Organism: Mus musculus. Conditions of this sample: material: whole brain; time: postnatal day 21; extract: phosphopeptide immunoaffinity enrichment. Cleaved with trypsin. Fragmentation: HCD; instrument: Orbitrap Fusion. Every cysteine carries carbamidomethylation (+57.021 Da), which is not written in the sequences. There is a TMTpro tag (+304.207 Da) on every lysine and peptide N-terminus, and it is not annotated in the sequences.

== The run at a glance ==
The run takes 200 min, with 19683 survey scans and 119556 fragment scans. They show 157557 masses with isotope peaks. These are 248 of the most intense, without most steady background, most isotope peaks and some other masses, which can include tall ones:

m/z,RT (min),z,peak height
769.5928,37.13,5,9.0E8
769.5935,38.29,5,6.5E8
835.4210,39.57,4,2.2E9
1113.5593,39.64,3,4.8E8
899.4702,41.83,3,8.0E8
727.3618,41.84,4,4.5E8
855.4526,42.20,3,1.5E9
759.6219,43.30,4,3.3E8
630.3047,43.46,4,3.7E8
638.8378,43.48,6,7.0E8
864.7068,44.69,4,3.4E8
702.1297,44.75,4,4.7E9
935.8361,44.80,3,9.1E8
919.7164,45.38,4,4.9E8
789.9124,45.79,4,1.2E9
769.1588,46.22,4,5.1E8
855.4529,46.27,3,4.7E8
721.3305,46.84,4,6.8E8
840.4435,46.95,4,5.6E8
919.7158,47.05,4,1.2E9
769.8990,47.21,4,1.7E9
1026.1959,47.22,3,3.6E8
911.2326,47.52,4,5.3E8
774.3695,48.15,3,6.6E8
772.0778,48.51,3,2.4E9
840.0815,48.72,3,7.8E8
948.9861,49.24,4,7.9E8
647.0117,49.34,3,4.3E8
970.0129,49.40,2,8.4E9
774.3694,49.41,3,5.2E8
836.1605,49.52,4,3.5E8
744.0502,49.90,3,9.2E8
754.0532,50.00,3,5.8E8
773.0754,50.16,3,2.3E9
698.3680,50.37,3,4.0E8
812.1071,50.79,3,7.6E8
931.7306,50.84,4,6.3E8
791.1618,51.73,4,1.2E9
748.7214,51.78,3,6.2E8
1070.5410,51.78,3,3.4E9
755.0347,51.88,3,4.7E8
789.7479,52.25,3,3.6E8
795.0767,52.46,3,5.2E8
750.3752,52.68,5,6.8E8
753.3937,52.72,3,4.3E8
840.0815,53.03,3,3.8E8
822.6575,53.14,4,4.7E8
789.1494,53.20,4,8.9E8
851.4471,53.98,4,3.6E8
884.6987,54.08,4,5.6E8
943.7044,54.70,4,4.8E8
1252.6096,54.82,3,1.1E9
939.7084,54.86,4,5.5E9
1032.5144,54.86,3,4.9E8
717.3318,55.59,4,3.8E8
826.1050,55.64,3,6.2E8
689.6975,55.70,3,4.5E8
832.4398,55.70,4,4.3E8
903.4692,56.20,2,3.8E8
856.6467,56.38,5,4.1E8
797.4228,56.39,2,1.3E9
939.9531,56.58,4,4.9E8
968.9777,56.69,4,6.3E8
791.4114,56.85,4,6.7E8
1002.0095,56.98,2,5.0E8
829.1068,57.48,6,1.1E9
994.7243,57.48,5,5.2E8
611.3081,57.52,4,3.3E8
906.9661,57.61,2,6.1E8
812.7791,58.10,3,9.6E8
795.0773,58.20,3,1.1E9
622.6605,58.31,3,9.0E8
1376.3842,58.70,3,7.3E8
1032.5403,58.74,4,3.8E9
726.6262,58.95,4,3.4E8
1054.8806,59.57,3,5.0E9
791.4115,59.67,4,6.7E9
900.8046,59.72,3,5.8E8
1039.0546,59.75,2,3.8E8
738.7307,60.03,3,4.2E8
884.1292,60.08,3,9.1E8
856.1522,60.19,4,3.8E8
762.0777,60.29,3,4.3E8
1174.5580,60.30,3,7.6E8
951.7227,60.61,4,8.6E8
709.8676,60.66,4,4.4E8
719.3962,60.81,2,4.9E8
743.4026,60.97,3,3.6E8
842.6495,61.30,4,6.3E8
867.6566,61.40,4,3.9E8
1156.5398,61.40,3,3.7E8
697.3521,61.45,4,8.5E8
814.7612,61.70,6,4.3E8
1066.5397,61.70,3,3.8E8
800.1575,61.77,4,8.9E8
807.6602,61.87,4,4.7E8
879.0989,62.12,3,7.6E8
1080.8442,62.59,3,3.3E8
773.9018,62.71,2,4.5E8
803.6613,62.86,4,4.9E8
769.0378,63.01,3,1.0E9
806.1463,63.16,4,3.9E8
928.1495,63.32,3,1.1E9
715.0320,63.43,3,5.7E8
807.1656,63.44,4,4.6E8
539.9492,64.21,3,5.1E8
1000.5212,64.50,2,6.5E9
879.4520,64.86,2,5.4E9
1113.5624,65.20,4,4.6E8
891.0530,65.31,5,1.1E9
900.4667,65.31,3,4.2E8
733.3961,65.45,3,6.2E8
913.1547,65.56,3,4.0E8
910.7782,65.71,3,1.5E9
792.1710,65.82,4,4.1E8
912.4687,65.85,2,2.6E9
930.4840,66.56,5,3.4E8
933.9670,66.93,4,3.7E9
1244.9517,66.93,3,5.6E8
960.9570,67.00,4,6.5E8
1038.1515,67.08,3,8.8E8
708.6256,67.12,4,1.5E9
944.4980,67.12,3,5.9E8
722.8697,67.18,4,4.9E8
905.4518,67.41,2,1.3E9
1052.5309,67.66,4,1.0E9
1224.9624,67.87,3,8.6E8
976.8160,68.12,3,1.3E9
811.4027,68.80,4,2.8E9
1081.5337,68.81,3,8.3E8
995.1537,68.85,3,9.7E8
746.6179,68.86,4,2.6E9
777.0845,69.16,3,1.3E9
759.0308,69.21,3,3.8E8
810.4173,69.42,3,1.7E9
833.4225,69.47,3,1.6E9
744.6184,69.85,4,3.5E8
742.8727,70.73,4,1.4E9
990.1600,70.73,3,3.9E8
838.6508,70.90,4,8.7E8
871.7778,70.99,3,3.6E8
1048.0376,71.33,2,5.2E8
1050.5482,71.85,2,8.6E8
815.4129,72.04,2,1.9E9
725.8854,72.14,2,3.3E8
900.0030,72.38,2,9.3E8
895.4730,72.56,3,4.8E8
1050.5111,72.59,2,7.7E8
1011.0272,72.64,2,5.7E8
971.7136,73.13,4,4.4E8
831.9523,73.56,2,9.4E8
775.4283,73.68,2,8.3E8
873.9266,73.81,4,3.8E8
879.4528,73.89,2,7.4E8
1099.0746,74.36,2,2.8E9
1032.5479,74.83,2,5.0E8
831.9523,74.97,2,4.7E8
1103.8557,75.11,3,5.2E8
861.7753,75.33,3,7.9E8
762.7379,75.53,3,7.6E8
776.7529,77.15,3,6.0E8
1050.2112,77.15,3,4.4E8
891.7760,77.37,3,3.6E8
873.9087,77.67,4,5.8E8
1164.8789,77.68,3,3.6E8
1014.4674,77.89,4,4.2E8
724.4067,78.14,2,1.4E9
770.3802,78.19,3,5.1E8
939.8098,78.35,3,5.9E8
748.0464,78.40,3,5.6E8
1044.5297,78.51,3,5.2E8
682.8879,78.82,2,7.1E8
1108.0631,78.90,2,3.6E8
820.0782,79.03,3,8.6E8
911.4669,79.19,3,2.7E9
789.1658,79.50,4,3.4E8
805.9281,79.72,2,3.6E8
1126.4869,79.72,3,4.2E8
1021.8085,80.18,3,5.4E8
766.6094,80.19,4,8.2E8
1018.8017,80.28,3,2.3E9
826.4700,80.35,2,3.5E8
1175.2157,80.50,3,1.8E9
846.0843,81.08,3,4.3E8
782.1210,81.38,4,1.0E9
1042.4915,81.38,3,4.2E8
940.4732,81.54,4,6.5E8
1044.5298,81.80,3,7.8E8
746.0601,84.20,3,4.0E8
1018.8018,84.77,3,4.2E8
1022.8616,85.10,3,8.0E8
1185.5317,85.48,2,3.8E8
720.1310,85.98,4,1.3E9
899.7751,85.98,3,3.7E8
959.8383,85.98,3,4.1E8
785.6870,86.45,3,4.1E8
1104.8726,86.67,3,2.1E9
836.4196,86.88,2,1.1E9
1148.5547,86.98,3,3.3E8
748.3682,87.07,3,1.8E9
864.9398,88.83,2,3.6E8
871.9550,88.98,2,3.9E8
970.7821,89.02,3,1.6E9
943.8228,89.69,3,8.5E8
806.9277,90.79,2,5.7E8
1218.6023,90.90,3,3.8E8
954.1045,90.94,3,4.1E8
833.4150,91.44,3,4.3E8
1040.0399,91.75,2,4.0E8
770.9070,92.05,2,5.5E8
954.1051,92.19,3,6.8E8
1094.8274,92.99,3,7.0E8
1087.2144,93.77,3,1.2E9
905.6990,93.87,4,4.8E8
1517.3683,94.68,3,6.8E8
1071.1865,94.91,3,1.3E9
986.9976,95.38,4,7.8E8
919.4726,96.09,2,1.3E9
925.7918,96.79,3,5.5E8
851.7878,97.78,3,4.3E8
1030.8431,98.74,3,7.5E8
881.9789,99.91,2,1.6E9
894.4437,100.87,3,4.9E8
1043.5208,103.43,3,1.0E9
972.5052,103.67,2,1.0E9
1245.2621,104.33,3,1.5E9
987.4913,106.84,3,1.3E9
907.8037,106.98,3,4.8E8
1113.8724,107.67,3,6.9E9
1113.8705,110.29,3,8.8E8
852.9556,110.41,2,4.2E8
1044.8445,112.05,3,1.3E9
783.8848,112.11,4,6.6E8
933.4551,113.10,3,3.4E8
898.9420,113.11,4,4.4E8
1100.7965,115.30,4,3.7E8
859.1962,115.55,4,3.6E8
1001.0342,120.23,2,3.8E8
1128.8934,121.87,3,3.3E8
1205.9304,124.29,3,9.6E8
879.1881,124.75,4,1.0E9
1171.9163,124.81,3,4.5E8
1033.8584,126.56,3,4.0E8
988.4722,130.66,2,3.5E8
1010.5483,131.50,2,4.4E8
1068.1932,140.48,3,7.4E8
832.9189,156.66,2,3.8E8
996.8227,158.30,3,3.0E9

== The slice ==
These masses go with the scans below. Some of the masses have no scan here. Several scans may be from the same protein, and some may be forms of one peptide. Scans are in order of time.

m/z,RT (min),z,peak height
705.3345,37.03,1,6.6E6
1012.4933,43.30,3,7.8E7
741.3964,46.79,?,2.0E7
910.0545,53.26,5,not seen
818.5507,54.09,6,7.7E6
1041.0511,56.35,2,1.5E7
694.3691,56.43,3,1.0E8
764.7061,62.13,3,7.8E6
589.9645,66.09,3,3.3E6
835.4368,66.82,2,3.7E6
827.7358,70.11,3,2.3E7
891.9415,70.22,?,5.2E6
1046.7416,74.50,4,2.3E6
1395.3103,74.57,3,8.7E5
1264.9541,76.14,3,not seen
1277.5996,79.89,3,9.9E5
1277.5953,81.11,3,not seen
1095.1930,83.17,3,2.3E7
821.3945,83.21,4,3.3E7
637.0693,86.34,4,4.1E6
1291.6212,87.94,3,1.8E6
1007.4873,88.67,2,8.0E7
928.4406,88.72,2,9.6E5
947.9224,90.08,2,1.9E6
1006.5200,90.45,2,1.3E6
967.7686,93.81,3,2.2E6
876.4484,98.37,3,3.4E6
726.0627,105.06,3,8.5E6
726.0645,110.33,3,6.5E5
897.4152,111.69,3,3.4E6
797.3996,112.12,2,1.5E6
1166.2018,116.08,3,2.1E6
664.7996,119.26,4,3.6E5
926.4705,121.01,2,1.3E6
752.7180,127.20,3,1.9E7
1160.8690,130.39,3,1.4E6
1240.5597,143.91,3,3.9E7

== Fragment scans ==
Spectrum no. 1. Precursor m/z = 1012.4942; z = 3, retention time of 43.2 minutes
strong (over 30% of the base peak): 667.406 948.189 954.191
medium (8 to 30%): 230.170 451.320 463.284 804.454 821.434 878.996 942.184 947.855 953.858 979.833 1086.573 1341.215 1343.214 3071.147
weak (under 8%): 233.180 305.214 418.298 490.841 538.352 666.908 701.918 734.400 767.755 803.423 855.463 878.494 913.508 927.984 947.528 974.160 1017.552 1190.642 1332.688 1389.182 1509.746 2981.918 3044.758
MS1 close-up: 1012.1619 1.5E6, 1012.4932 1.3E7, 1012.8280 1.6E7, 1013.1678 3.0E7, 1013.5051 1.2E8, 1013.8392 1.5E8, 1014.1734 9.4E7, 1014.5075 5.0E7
Fragment matches: precursor-H3PO4+++ (979.83) | y1 (451.32) | y3++ (490.84) | cleaved tag (305.21) | b5 (855.46) | b1 (418.30)
Proposed peptides: {"LANHDEGSDDEEEET(ph)PKK": "40%", "LANHDEGS(ph)DDEEEETPKK": "15%"}
The peaks do not settle the modification site.

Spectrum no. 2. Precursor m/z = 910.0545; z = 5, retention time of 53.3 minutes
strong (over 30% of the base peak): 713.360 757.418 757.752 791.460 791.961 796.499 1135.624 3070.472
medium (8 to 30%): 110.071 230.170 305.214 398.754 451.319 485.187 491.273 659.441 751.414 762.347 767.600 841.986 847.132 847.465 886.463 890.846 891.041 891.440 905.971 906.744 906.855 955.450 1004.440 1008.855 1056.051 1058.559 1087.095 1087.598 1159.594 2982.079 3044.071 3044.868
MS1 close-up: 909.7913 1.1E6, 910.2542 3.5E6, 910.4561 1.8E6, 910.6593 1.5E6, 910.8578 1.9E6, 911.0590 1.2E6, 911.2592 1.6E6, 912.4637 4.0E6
Fragment matches: y16+++ iso1 (757.75) | y16+++ (757.42) | y9++ iso1 (791.96) | y9++ (791.46) | b4 (796.50) | y16++ (1135.62) | b10-H3PO4++ (713.36) | immonium H (110.07) | b3 (659.44) | y19+++ iso1 (847.47) | b14++ (1004.44) | b10++ (762.35) | y15++ iso1 (1087.60) | y10++ (841.99) | y19+++ (847.13) | cleaved tag (305.21) | internal-PEEE (485.19) | y15++ (1087.10) | b4++ (398.75) | y1 (451.32)
Proposed peptides: {"LLQHPS(ph)TCSDPEEEPTAPPAGQHTPETQEGGKK": "45%", "LLQHPSTCS(ph)DPEEEPTAPPAGQHTPETQEGGKK": "25%", "LLQHPST(ph)CSDPEEEPTAPPAGQHTPETQEGGKK": "20%"}
The peaks do not settle the modification site.

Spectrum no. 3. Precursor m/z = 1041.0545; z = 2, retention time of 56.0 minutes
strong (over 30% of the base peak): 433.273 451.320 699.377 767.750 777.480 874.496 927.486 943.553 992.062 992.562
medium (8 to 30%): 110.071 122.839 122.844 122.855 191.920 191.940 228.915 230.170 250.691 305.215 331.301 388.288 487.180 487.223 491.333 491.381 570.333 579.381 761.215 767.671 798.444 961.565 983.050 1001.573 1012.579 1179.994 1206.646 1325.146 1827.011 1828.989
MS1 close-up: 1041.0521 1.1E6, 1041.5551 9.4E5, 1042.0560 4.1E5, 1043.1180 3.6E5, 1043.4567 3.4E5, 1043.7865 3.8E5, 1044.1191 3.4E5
Fragment matches: precursor-H3PO4++ iso1 (992.56) | y6-H3PO4 (943.55) | b5 (927.49) | y4 (777.48) | precursor-H3PO4++ (992.06) | b3 (699.38) | y1 (451.32) | b1 (433.27) | b4 (798.44) | cleaved tag (305.22) | b8-H3PO4 (1206.65) | b2 (570.33) | immonium H (110.07) | y2 (579.38)
Proposed peptides: {"QHEVEIPS(ph)PTQK": "99%"}

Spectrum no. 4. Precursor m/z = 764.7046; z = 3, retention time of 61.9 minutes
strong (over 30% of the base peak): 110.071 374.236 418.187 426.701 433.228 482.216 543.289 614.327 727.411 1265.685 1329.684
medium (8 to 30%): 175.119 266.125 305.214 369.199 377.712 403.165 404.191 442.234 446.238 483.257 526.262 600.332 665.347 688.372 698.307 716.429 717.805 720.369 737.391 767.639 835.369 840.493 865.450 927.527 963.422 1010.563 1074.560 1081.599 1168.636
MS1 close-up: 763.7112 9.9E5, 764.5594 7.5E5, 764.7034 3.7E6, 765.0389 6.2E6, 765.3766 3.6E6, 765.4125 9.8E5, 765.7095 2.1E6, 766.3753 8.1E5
Fragment matches: y5 (543.29) | y13-CH4SO (1265.69) | y6 (614.33) | y7 (727.41) | immonium H (110.07) | b4++ (418.19) | b5-H3PO4++ (433.23) | y13 (1329.68) | b5++ (482.22) | b4-H3PO4 (737.39) | y9 (927.53) | b3-H3PO4 (600.33) | b3 (698.31) | b5-H3PO4 (865.45) | y8 (840.49) | y10-CH4SO (1010.56) | y5-NH3 (526.26) | b4 (835.37) | internal-HQ (266.13) | b5 (963.42) | b4-H3PO4++ (369.20) | y14-H2O++ (720.37) | y11-CH4SO (1081.60) | y12-CH4SO (1168.64) | b10-H2O++ (717.81) | internal-PSAM(ox) (403.17) | y4 (446.24) | cleaved tag (305.21) | y1 (175.12) | y10 (1074.56) | y13++ (665.35)
Proposed peptides: {"S(ph)PEHQPSAM(ox)SLLAPPSSR": "99%"}

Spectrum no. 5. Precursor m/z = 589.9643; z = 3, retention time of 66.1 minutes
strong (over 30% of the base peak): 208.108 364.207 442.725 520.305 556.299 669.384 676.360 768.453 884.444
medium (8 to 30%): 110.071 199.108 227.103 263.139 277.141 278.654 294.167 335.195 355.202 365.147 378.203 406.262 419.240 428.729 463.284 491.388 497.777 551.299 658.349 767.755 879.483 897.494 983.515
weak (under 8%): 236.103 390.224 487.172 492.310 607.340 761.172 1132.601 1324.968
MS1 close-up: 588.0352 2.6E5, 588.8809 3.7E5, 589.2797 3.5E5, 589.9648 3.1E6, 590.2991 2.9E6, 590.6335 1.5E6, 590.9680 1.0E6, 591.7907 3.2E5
Fragment matches: y5 (669.38) | y4 (556.30) | b3 (520.31) | b5-H3PO4 (676.36) | y6 (768.45) | precursor++ (884.44) | y3 (419.24) | y2 (263.14) | y7 (897.49) | y4++ (278.65) | internal-PE (227.10) | immonium H (110.07) | y5++ (335.20) | b2 (463.28) | y7-H2O (879.48) | internal-HR (294.17) | internal-PE-CO (199.11) | y8++ (497.78) | b1 (406.26) | a3 (492.31) | b4 (607.34)
Proposed peptides: {"TGGSS(ph)PEVLHRPF": "98%"}

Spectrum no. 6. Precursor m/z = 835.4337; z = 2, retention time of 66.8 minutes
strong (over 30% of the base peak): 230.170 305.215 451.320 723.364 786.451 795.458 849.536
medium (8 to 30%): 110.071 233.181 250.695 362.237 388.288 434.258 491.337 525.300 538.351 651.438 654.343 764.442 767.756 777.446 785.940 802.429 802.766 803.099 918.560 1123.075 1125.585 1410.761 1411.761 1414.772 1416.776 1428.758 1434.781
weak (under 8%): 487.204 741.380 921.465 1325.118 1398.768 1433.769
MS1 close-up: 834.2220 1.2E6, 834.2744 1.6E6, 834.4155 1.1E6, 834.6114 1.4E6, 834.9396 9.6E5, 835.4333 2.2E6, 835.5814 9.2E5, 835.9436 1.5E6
Fragment matches: precursor-H3PO4++ (786.45) | b4-H3PO4 (723.36) | y5 (849.54) | y1 (451.32) | cleaved tag (305.22) | y2 (538.35) | b1 (362.24) | b3 (654.34) | y3 (651.44) | y6-H3PO4 (918.56) | b2 (525.30) | b6-H3PO4 (921.47)
Proposed peptides: {"GYES(ph)PTLSK": "98%"}

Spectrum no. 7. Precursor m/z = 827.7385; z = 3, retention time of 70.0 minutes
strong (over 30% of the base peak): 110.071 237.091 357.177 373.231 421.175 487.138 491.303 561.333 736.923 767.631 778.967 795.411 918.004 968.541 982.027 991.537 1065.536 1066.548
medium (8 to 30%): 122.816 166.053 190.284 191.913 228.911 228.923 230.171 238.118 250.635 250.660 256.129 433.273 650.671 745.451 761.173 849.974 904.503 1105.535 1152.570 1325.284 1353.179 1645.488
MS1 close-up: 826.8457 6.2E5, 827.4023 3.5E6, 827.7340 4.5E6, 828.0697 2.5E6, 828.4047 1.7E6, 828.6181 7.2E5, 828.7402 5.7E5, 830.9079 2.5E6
Fragment matches: y4 (421.18) | immonium H (110.07) | b15-H3PO4++ (982.03) | b2 (561.33) | b14-H3PO4++ (918.00) | y2 (237.09) | y4-CH4SO (357.18) | internal-PSA-H2O (238.12) | y1 (166.05) | internal-PSA (256.13) | b1 (433.27) | b4 (745.45)
Proposed peptides: {"QQIAMS(ph)AIVRSPEHQPSAM(ox)": "75%", "QQIAMSAIVRS(ph)PEHQPSAM(ox)": "10%"}
The peaks do not settle the modification site.

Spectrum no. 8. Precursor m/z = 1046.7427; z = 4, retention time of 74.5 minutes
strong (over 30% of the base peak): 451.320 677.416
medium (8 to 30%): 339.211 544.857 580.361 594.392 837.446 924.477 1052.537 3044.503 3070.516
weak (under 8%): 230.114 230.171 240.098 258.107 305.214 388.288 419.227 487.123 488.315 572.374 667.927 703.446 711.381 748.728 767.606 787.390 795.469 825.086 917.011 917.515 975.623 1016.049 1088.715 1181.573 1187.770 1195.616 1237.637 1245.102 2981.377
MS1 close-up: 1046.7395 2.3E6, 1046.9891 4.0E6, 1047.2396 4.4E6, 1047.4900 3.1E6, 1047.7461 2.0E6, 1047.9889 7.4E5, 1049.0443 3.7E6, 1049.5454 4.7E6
Fragment matches: y3 (677.42) | y1 (451.32) | y5 (924.48) | y4 (837.45) | y3++ (339.21) | b5++ (594.39) | b4++ (544.86) | y6 (1052.54) | y2 (580.36) | b3++ (488.32) | b11-H3PO4++ iso1 (917.52) | b5 (1187.77) | y4++ (419.23) | b6++ (667.93) | internal-QE (258.11) | y7 (1181.57) | b11-H3PO4++ (917.01) | b16-NH3++ (1245.10) | b4 (1088.72) | b9-H3PO4++ (795.47) | cleaved tag (305.21) | internal-TQ (230.11) | internal-QE-H2O (240.10) | b3 (975.62) | b7++ (703.45)
Proposed peptides: {"KTHIVFAS(ph)DNESETEETS(ph)TQEQSCPEK": "30%", "KTHIVFAS(ph)DNES(ph)ETEETSTQEQSCPEK": "25%", "KTHIVFAS(ph)DNESET(ph)EETSTQEQSCPEK": "15%", "KTHIVFAS(ph)DNESETEET(ph)STQEQSCPEK": "15%"}
The peaks do not settle the modification site.

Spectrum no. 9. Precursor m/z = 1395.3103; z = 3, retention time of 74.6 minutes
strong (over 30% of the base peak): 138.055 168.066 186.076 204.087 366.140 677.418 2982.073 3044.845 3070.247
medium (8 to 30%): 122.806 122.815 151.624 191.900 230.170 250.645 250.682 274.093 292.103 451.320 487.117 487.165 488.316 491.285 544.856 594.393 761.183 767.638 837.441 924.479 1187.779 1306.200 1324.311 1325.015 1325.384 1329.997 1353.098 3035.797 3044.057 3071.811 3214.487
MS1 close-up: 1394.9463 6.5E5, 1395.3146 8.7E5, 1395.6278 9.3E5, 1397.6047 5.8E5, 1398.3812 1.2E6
Fragment matches: y3 (677.42) | y1 (451.32) | b5++ (594.39) | y5 (924.48) | b3++ (488.32) | b4++ (544.86) | y4 (837.44) | b5 (1187.78)
Proposed peptides: {"KTHIVFAS(ph)DNESETEETS(ph)TQEQSCPEK": "10%", "KTHIVFAS(ph)DNES(ph)ETEETSTQEQSCPEK": "10%", "KTHIVFASDNES(ph)ETEETS(ph)TQEQSCPEK": "10%", "KTHIVFAS(ph)DNESETEETST(ph)QEQSCPEK": "5%"}
The peaks do not settle the modification site.

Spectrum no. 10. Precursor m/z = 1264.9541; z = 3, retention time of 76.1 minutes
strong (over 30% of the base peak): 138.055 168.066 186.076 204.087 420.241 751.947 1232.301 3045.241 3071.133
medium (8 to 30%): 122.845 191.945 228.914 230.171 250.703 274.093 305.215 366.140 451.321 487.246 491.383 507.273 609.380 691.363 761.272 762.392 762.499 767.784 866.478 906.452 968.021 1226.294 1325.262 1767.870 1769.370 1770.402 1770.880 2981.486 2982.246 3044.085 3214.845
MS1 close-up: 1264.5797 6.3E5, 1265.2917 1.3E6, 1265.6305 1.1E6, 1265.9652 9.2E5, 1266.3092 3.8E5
Fragment matches: y11++ (751.95) | precursor-H3PO4+++ (1232.30) | b1 (420.24) | b7 (906.45) | y8++ (609.38) | y1 (451.32) | b2 (507.27) | cleaved tag (305.22) | b5 (762.39) | y4 (762.50) | b4 (691.36)
Proposed peptides: {"DSPSAGSPMEQSESTLSQS(ph)PTSPTTRPTLK": "35%", "DSPSAGSPMEQS(ph)ESTLSQSPTSPTTRPTLK": "15%", "DSPSAGSPMEQSESTLS(ph)QSPTSPTTRPTLK": "15%", "DSPSAGSPMEQSES(ph)TLSQSPTSPTTRPTLK": "15%"}
The peaks do not settle the modification site.

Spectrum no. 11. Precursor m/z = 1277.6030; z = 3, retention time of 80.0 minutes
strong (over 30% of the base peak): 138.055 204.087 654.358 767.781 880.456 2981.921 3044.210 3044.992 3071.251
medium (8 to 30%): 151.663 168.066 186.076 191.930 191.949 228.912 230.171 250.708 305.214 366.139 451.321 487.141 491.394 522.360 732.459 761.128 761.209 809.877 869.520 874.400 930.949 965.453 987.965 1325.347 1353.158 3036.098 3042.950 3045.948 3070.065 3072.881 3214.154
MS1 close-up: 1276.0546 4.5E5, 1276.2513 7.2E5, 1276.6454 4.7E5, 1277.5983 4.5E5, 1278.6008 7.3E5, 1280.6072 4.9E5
Fragment matches: y6 (654.36) | y8 (880.46) | b15++ (987.97) | b13++ (874.40) | b4 (732.46) | b5 (869.52) | b12++ (809.88) | b14++ (930.95) | cleaved tag (305.21)
Proposed peptides: {"SQLVHGCSQDSDELNPGGLGSAGGVGS(ph)PEPPTSPR": "55%", "SQLVHGCSQDSDELNPGGLGS(ph)AGGVGSPEPPTSPR": "5%"}
The peaks do not settle the modification site.

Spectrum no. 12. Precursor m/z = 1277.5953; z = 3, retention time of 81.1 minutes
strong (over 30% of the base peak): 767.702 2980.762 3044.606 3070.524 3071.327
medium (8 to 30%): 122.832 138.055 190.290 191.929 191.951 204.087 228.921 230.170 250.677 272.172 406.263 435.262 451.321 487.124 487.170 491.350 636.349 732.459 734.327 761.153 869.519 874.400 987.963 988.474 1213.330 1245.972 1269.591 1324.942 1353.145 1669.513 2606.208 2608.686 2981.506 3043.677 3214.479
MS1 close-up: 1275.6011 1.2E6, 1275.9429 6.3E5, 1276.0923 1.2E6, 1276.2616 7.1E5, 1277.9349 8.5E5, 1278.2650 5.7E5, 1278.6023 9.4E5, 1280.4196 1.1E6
Fragment matches: y2 (272.17) | b5 (869.52) | y6 (734.33) | b4 (732.46) | b13++ (874.40) | b5++ (435.26) | y6-H3PO4 (636.35) | b15++ (987.96)
Proposed peptides: {"SQLVHGCSQDSDELNPGGLGSAGGVGSPEPPTS(ph)PR": "55%"}

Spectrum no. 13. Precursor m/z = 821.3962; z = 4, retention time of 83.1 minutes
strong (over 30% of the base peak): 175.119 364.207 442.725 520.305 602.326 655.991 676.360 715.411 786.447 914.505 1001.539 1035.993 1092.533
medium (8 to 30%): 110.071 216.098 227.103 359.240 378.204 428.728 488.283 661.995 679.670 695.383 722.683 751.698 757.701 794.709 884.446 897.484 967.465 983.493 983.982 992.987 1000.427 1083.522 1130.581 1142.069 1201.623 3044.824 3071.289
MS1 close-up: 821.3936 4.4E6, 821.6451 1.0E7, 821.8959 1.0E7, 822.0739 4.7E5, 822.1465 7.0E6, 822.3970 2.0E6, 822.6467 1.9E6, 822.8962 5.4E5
Relative to scan 5, this peptide measures about 1514.68 Da heavier. Recurring here: that scan's b3. Shifted by that mass, divided by the ion's charge: that scan's y4++ to 1035.99 (y18++ here), y5++ to 1092.53 (y19++ here).
Fragment matches: y7 (786.45) | y6 (715.41) | y5 (602.33) | y9 (1001.54) | b5-H3PO4 (676.36) | y19++ (1092.53) | y8 (914.51) | y18++ (1035.99) | y1 (175.12) | b3 (520.31) | y3 (359.24) | y10 (1130.58) | internal-SQ (216.10) | y20++ (1142.07) | y8-NH3 (897.48) | immonium H (110.07) | y4 (488.28) | y19-H2O++ (1083.52) | y11 (1201.62) | b7 (1000.43) | internal-PE (227.10) | y17++ (967.47)
Proposed peptides: {"TGGSS(ph)PEVLHRPFGCDAESQALNEAIR": "65%", "TGGS(ph)SPEVLHRPFGCDAESQALNEAIR": "35%"}
The peaks do not settle the modification site.

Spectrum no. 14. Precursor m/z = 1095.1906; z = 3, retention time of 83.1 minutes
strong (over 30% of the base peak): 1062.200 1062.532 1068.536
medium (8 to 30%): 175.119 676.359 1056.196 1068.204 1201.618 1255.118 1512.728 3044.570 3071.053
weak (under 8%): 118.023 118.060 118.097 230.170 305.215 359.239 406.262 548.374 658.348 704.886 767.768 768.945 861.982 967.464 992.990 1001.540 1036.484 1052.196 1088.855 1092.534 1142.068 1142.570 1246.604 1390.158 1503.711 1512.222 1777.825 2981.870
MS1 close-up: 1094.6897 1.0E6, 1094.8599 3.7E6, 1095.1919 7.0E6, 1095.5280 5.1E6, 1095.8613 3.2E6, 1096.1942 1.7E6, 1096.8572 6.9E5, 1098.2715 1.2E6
Fragment matches: precursor-H3PO4+++ iso1 (1062.53) | precursor-H3PO4+++ (1062.20) | y22++ (1255.12) | b5-H3PO4 (676.36) | y11 (1201.62) | y1 (175.12) | y19++ (1092.53) | y20++ iso1 (1142.57) | y16 (1777.83) | b1 (406.26) | y9 (1001.54) | y20++ (1142.07) | y22-NH3++ (1246.60) | y3 (359.24) | precursor-H2O+++ (1088.86) | y17++ (967.46) | cleaved tag (305.22) | y26-H3PO4++ (1390.16)
Proposed peptides: {"TGGSS(ph)PEVLHRPFGCDAESQALNEAIR with an M+1 precursor": "85%", "TGGS(ph)SPEVLHRPFGCDAESQALNEAIR with an M+1 precursor": "5%"}
The peaks do not settle the modification site.

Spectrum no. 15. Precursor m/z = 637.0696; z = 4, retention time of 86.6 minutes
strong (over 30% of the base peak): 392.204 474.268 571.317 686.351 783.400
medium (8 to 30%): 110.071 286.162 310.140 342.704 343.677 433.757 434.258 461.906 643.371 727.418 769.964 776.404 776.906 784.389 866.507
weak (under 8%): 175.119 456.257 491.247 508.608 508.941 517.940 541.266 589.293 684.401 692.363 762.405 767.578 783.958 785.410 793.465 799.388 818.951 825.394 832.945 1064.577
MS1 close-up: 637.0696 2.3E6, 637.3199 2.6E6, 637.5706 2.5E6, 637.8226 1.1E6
Fragment matches: y4 (474.27) | y7++ (392.20) | y7 (783.40) | b2 (571.32) | y6 (686.35) | b2++ (286.16) | b1 (434.26) | b5-H3PO4++ (433.76) | b5-H3PO4 (866.51) | y6++ (343.68) | b11-H3PO4++ iso1 (776.91) | b3++ (342.70) | b11-H3PO4++ (776.40) | immonium H (110.07) | internal-PPD (310.14) | b12-H3PO4++ (832.95) | b3 (684.40) | y1 (175.12) | y5 (589.29) | b11++ (825.39) | y4-H2O (456.26) | b9-H3PO4++ (692.36) | y10 (1064.58)
Proposed peptides: {"EHLLS(ph)PPRS(ph)PALPPDPTTR": "99%"}

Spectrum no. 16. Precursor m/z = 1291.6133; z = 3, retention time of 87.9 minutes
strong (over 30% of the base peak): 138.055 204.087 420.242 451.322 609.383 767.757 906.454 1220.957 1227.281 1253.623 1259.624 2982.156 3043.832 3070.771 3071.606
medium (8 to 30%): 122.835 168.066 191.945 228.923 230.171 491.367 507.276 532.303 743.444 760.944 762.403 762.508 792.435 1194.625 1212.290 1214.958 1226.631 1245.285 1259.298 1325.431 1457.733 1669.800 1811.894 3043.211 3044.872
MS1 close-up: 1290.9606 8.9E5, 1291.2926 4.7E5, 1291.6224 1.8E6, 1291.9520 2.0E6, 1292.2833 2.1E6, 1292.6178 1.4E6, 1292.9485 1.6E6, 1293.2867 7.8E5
Fragment matches: nothing assigned
Proposed peptides: no peptide assigned

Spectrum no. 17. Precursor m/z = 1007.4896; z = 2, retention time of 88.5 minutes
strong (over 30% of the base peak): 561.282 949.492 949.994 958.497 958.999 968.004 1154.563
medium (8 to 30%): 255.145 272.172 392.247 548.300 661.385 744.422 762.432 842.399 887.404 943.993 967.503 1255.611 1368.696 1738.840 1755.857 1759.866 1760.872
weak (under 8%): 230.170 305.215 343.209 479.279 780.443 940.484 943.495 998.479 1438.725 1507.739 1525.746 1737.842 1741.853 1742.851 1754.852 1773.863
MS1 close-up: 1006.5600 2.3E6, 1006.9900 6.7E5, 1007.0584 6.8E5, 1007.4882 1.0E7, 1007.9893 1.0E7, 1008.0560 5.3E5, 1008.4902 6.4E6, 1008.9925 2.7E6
Fragment matches: precursor-H3PO4++ iso1 (959.00) | precursor-H3PO4++ (958.50) | y12 (1154.56) | y5 (561.28) | b1 (392.25) | b3-H3PO4 (548.30) | b5-H3PO4 (762.43) | b5-H2O (842.40) | b4-H3PO4 (661.39) | y2 (272.17) | y13 (1255.61) | y2-NH3 (255.15) | y9 (887.40) | y14 (1368.70) | cleaved tag (305.22) | b2 (479.28) | y3 (343.21) | precursor-H2O++ (998.48)
Proposed peptides: {"SSS(ph)LTPGLGGPDSMAPR": "95%"}

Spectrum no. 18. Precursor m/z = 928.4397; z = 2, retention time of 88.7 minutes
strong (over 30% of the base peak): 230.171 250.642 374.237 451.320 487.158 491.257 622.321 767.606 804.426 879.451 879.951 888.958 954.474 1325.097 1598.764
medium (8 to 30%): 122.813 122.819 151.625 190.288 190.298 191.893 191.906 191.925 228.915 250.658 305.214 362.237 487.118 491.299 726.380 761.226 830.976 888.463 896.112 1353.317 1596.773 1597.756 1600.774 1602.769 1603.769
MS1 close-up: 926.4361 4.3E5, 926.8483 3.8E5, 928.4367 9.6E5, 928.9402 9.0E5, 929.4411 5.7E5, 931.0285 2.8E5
Fragment matches: precursor-H3PO4++ iso1 (879.95) | precursor-H3PO4++ (879.45) | y1 (451.32) | y5 (954.47) | b5-H3PO4 (804.43) | b3 (622.32) | cleaved tag (305.21) | b1 (362.24) | y3 (726.38)
Proposed peptides: {"GMEIS(ph)PMCDK": "99%"}

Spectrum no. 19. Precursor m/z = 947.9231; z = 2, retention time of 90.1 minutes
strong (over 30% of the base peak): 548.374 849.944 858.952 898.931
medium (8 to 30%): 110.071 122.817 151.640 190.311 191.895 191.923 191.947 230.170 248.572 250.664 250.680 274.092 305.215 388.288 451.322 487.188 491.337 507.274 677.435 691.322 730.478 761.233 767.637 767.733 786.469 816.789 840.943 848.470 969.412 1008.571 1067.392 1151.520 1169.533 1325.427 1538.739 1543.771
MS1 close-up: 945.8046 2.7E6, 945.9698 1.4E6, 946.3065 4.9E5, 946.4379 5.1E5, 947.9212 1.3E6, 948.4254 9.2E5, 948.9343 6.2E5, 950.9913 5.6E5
Fragment matches: y2 (548.37) | precursor-H3PO4++ (898.93) | b6-H3PO4 (969.41) | cleaved tag (305.22) | b2 (507.27) | y1 (451.32) | y4-H3PO4 (730.48) | b4-H3PO4 (691.32) | b6 (1067.39) | y6-H3PO4 (1008.57)
Proposed peptides: {"SDS(ph)DYDLS(ph)PK": "98%"}

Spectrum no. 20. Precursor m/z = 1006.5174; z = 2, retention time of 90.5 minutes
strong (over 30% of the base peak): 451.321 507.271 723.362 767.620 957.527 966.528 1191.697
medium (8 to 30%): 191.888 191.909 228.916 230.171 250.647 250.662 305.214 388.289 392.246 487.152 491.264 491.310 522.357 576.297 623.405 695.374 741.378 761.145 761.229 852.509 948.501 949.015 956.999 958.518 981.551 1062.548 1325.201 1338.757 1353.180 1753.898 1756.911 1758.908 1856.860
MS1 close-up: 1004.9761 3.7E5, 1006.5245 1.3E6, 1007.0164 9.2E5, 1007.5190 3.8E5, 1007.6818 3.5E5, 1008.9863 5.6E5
Fragment matches: precursor-H3PO4++ (957.53) | b4-H3PO4 (723.36) | y8 (1191.70) | y1 (451.32) | b2 (507.27) | b3-H3PO4 (576.30) | y5 (852.51) | y3 (623.41) | cleaved tag (305.21) | y2 (522.36) | b1 (392.25) | b7-H3PO4 (1062.55) | y6 (981.55) | y9 (1338.76)
Proposed peptides: {"SDS(ph)FPLETQTAK": "99%"}

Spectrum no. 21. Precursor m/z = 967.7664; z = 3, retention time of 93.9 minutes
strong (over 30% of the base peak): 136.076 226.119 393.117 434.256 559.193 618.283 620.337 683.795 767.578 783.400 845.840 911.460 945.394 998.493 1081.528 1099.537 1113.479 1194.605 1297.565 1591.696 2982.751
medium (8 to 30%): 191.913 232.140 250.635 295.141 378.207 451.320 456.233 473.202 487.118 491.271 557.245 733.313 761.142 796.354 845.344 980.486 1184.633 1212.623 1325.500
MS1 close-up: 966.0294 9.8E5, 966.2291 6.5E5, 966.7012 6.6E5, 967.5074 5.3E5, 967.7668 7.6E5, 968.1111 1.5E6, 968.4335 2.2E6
Fragment matches: b6-H2O (1081.53) | y12 (1297.57) | y8 (945.39) | y10 (1113.48) | b2 (620.34) | b3 (783.40) | b6 (1099.54) | y15-H3PO4 (1591.70) | y13-H3PO4++ (683.80) | b1 (434.26) | immonium Y (136.08) | y5 (618.28) | internal-PQS(ph) (393.12) | b4 (911.46) | b7-H2O (1194.61) | y15++ iso1 (845.84) | internal-PQ (226.12) | b5 (998.49) | b7 (1212.62) | y2 (232.14) | y15++ (845.34) | y6 (733.31) | y15-H3PO4++ (796.35) | y10++ (557.25) | b5-H2O (980.49) | a7 (1184.63) | y8++ (473.20)
Proposed peptides: {"EWYQSTIPQS(ph)PSPAPDDQEEGR": "98%"}

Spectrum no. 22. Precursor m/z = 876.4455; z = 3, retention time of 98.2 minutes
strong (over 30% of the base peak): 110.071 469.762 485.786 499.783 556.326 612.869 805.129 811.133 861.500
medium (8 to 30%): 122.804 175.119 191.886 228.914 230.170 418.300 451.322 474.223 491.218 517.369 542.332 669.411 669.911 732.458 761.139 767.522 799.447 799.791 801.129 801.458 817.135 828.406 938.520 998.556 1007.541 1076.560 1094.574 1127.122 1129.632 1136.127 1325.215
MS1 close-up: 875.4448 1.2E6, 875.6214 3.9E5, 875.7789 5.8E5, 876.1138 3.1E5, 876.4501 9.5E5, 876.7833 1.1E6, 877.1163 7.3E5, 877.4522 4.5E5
Fragment matches: b6++ (499.78) | b7++ (556.33) | immonium H (110.07) | b5 (861.50) | y8-H3PO4++ (469.76) | b8++ (612.87) | b1 (418.30) | b2 (517.37) | b9++ iso1 (669.91) | b9++ (669.41) | y8-H3PO4 (938.52) | b6 (998.56) | b4 (732.46) | y1 (175.12)
Proposed peptides: {"LVSQEHLLLSS(ph)PEALRQS(ph)R": "90%", "LVSQEHLLLS(ph)SPEALRQS(ph)R": "5%"}
The peaks do not settle the modification site.

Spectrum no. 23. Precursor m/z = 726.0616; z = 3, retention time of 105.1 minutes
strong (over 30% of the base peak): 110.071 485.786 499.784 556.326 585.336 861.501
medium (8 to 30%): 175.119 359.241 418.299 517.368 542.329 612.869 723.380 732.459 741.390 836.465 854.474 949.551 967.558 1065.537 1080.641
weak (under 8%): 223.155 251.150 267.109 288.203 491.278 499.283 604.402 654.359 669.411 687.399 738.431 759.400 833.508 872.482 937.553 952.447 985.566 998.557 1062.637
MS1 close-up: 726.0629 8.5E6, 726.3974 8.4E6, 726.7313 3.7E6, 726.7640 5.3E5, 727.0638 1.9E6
Compared with scan 22, this peptide measures about 451.15 Da lighter. Recurring here: that scan's b4, b5, b6, b6++, b7++, b8++, b9++ and y1.
Fragment matches: b6++ (499.78) | immonium H (110.07) | b5 (861.50) | y5 (585.34) | b7++ (556.33) | y9-H3PO4 (967.56) | b8++ (612.87) | y7-H3PO4 (741.39) | y8-H3PO4 (854.47) | b4 (732.46) | y1 (175.12) | b2 (517.37) | y10-H3PO4 (1080.64) | b1 (418.30) | y3 (359.24) | y9 (1065.54) | b9++ (669.41) | b3 (604.40) | a5 (833.51) | y8 (952.45) | y6-H3PO4 (654.36) | internal-HL-CO (223.16) | internal-HL (251.15) | b6 (998.56) | internal-EH (267.11) | y2 (288.20)
Proposed peptides: {"LVSQEHLLLSS(ph)PEALR": "98%"}

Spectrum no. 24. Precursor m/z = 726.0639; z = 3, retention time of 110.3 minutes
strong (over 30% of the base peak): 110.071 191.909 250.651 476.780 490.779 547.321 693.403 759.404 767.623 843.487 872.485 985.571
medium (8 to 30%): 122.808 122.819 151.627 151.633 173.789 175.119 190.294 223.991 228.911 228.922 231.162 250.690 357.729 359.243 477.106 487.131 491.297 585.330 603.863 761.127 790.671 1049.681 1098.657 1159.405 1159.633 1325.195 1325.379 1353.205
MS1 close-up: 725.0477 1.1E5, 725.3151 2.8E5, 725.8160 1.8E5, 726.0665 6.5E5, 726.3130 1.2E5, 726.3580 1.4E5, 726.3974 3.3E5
Same precursor as scan 23, but 5 min later. A modification may sit on another residue here, which would move the fragments between the two sites. The peaks in common include that scan's y1, y3 and y5.
Fragment matches: b6-H3PO4++ (490.78) | immonium H (110.07) | y9 (985.57) | b7-H3PO4++ (547.32) | b5-H3PO4 (843.49) | y8 (872.49) | y7 (759.40) | precursor-H3PO4+++ (693.40) | b8-H3PO4++ (603.86) | y1 (175.12) | y10 (1098.66) | y5 (585.33) | y3 (359.24)
Proposed peptides: {"LVS(ph)QEHLLLSSPEALR": "99%"}

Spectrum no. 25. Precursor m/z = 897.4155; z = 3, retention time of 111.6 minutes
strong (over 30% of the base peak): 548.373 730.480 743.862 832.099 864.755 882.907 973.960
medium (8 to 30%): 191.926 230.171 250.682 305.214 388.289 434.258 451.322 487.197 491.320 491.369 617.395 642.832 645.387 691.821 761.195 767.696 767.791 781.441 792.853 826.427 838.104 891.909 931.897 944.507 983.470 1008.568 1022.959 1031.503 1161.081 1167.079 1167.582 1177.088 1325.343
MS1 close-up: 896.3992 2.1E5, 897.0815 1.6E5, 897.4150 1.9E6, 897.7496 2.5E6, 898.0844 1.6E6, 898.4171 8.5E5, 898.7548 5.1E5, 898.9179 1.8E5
Fragment matches: y2 (548.37) | precursor-H3PO4+++ (864.76) | y4-H3PO4 (730.48) | b10-H3PO4++ (743.86) | b12-H3PO4++ (882.91) | b12++ (931.90) | b8-H3PO4++ (642.83) | y6-H3PO4 (1008.57) | y1 (451.32) | b10++ (792.85) | cleaved tag (305.21) | b4 (781.44) | b1 (434.26) | y3-H3PO4 (617.40) | b8++ (691.82) | b5 (944.51)
Proposed peptides: {"ESFLYRS(ph)DSDYDLS(ph)PK": "98%"}

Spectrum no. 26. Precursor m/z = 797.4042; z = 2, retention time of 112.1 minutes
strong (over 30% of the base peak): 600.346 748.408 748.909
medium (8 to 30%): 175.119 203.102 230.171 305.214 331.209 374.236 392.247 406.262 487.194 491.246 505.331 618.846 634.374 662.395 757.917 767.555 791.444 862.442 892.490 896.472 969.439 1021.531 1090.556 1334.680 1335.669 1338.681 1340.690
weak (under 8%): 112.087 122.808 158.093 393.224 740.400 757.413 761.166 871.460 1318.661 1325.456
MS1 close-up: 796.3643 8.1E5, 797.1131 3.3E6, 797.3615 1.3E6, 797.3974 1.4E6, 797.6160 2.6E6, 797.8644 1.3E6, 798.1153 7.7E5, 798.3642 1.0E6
Fragment matches: precursor-H3PO4++ iso1 (748.91) | precursor-H3PO4++ (748.41) | y6-H3PO4 (600.35) | y1 (175.12) | y8-H3PO4 (862.44) | b5 (896.47) | b3 (634.37) | cleaved tag (305.21) | y10-H3PO4 (1090.56) | y3 (331.21) | b1 (406.26) | immonium R-NH3 (112.09) | y1-NH3 (158.09)
Proposed peptides: {"TIDFDSLS(ph)VGR": "35%", "TIDFDS(ph)LSVGR": "30%"}
The peaks do not settle the modification site.

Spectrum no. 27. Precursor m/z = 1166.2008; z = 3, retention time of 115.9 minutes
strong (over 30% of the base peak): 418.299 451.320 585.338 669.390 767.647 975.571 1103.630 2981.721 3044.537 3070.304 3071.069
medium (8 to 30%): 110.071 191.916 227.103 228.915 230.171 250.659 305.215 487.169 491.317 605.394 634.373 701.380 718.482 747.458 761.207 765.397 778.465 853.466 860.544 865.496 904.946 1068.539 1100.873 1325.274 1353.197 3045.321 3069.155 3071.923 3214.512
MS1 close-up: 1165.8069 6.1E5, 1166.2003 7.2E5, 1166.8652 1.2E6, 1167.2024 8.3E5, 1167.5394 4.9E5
Fragment matches: y1 (451.32) | b1 (418.30) | y3 (669.39) | y3-CH4SO (605.39) | b12++ (765.40) | b5 (778.47) | y4-CH4SO (718.48) | cleaved tag (305.22) | immonium H (110.07) | b6 (865.50)
Proposed peptides: {"LSSSVSLGNNHEYDS(ph)S(ph)DTDEIIAM(ox)K": "30%", "LSSSVSLGNNHEYDSS(ph)DT(ph)DEIIAM(ox)K": "15%", "LSSSVSLGNNHEYDS(ph)SDT(ph)DEIIAM(ox)K": "15%", "LSSSVSLGNNHEY(ph)DSS(ph)DTDEIIAM(ox)K": "10%"}
The peaks do not settle the modification site.

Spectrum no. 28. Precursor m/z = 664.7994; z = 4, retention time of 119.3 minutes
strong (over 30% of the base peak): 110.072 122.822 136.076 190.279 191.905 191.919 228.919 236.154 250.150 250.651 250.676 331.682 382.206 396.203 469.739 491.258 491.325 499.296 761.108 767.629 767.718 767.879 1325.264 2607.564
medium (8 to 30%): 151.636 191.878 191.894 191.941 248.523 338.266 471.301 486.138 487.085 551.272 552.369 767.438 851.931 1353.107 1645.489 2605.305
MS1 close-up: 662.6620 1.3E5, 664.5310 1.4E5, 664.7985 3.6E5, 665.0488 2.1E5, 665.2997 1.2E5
Fragment matches: nothing assigned
Proposed peptides: unidentified

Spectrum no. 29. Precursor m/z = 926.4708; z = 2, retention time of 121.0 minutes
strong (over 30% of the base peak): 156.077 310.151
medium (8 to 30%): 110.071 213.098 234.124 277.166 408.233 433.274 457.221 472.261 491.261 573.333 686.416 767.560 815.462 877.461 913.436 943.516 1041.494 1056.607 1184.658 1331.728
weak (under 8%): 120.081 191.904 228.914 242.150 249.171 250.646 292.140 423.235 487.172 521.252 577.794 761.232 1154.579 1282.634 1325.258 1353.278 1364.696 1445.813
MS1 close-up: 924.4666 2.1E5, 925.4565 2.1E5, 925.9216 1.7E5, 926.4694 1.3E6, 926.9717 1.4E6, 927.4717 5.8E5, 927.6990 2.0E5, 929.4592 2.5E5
Fragment matches: y3 (310.15) | y1 (156.08) | y2 (213.10) | immonium H (110.07) | b3-H3PO4 (573.33) | b8-H3PO4 (1184.66) | b5 (913.44) | b6 (1041.49) | b6-H3PO4 (943.52) | b9-H3PO4 (1331.73) | b1 (433.27) | b4-H3PO4 (686.42) | b5-H3PO4 (815.46) | b7-H3PO4 (1056.61) | y4 (423.24) | internal-QL (242.15) | y3-H2O (292.14) | b7 (1154.58) | immonium F (120.08) | b8 (1282.63)
Proposed peptides: {"QGT(ph)LEQLQFIPGH": "99%"}

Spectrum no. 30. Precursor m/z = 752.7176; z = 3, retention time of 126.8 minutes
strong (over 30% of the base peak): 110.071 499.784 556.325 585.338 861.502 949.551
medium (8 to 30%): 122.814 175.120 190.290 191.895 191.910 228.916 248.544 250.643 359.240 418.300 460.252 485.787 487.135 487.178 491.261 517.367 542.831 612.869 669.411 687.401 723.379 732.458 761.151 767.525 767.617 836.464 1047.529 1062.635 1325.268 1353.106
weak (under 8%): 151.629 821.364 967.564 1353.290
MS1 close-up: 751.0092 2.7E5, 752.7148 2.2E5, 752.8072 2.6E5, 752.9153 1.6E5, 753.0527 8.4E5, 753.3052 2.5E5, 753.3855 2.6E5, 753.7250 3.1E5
Relative to scan 24, this peptide measures about 79.96 Da heavier. Shared peaks include that scan's y1, y3 and y5.
Fragment matches: immonium H (110.07) | b6++ (499.78) | b5 (861.50) | b7++ (556.33) | y5 (585.34) | y1 (175.12) | b8++ (612.87) | b2 (517.37) | b4 (732.46) | b1 (418.30) | y9-H3PO4 (1047.53) | y3 (359.24) | b9++ (669.41) | y7-H3PO4 (821.36)
Proposed peptides: {"LVSQEHLLLS(ph)S(ph)PEALR": "99%"}

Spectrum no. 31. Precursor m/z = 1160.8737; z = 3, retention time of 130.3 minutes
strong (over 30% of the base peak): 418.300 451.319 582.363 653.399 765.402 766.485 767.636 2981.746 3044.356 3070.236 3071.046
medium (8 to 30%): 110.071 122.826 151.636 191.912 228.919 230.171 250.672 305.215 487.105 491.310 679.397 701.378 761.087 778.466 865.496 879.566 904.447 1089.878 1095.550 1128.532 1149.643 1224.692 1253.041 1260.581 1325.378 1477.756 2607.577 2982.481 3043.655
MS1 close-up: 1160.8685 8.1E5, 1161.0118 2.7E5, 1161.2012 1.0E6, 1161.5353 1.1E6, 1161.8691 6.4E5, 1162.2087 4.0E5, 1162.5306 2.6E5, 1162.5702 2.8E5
Fragment matches: y3 (653.40) | y1 (451.32) | y2 (582.36) | b1 (418.30) | b12++ (765.40) | y4 (766.49) | b14++ (904.45) | immonium H (110.07) | cleaved tag (305.22) | b5 (778.47) | b4 (679.40) | b6 (865.50) | b9 (1149.64) | y8 (1224.69) | y5 (879.57)
Proposed peptides: {"LSSSVSLGNNHEYDS(ph)S(ph)DTDEIIAMK": "85%"}

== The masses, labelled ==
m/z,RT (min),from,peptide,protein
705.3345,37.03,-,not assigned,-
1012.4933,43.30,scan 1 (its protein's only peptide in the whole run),LANHDEGSDDEEEET(ph)PKK (only a guess),"Cc2d1a, if the peptide is right (rests on one peptide)"
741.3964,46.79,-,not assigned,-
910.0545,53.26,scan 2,LLQHPS(ph)TCSDPEEEPTAPPAGQHTPETQEGGKK (site uncertain),Abl2
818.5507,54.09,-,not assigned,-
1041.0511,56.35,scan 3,QHEVEIPS(ph)PTQK,Pde4d
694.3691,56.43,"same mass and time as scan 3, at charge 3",QHEVEIPS(ph)PTQK,Pde4d
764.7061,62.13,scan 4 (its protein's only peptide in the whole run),S(ph)PEHQPSAM(ox)SLLAPPSSR,Cit (rests on one peptide)
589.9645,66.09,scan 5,TGGSS(ph)PEVLHRPF,Abl2
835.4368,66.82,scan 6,GYES(ph)PTLSK,Crybg3
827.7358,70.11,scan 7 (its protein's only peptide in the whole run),QQIAMS(ph)AIVRSPEHQPSAM(ox) (site uncertain),Cit (rests on one peptide)
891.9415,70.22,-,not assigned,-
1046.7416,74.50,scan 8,KTHIVFAS(ph)DNESETEETS(ph)TQEQSCPEK (site uncertain),Nol8
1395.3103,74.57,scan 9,KTHIVFAS(ph)DNESETEETS(ph)TQEQSCPEK (only a guess),"Nol8, if the peptide is right"
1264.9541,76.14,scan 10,DSPSAGSPMEQSESTLSQS(ph)PTSPTTRPTLK (only a guess),"Arhgef17, if the peptide is right"
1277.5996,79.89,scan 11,SQLVHGCSQDSDELNPGGLGSAGGVGS(ph)PEPPTSPR (uncertain),"Arhgef17, if the peptide is right"
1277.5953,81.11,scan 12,SQLVHGCSQDSDELNPGGLGSAGGVGSPEPPTS(ph)PR (uncertain),"Arhgef17, if the peptide is right"
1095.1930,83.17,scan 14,TGGSS(ph)PEVLHRPFGCDAESQALNEAIR with an M+1 precursor (site uncertain),Abl2
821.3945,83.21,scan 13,TGGSS(ph)PEVLHRPFGCDAESQALNEAIR (site uncertain),Abl2
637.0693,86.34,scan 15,EHLLS(ph)PPRS(ph)PALPPDPTTR,Shisa7
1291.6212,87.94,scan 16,not assigned,-
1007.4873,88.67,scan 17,SSS(ph)LTPGLGGPDSMAPR,Shisa7
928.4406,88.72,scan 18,GMEIS(ph)PMCDK,Pde4d (or a close relative)
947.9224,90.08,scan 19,SDS(ph)DYDLS(ph)PK,Pde4d
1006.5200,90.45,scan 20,SDS(ph)FPLETQTAK,Crybg3
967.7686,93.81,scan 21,EWYQSTIPQS(ph)PSPAPDDQEEGR,Pde4d
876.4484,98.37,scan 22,LVSQEHLLLSS(ph)PEALRQS(ph)R (site uncertain),Shisa7
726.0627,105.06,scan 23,LVSQEHLLLSS(ph)PEALR,Shisa7
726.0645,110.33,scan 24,LVS(ph)QEHLLLSSPEALR,Shisa7
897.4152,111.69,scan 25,ESFLYRS(ph)DSDYDLS(ph)PK,Pde4d
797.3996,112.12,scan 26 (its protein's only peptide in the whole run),TIDFDSLS(ph)VGR (only a guess),"Dpysl2, if the peptide is right (rests on one peptide)"
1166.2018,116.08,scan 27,LSSSVSLGNNHEYDS(ph)S(ph)DTDEIIAM(ox)K (only a guess),"Nol8, if the peptide is right"
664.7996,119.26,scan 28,not assigned,-
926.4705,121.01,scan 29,QGT(ph)LEQLQFIPGH,Shisa7
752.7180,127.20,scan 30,LVSQEHLLLS(ph)S(ph)PEALR,Shisa7
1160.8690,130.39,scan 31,LSSSVSLGNNHEYDS(ph)S(ph)DTDEIIAMK,Nol8
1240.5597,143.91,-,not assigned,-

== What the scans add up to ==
- Scans 2, 5, 13 and 14: 3 peptides of Tyrosine-protein kinase ABL2 (Abl2, Q4JIM5). These scans cover residues 68-94 and 992-1024 of its 1182 residues.
- Scans 3, 18, 19, 21 and 25: 5 peptides of 3',5'-cyclic-AMP phosphodiesterase 4D (Pde4d, Q01063). These scans cover residues 128-143, 280-291, 592-601 and 645-666 of its 747 residues. 1 of the peptides could also come from a close relative.
- Scans 4 and 7: 2 peptides of Citron Rho-interacting kinase (Cit, P49025). These scans cover residues 1338-1365 of its 2055 residues.
- Scans 6 and 20: 2 peptides of Beta-gamma crystallin domain containing 3 (Crybg3, A0A338P6N4). These scans cover residues 788-799 and 1914-1922 of its 2952 residues.
- Scans 8 and 31: 2 peptides of Nucleolar protein 8 (Nol8, Q3UHX0). These scans cover residues 350-374 and 776-802 of its 1147 residues. Scans 9 and 27 may belong here too.
- Scans 15, 17, 22, 23, 24, 29 and 30: 5 peptides of Protein shisa-7 (Shisa7, Q8C3Q5). These scans cover residues 248-264, 428-465 and 530-542 of its 558 residues.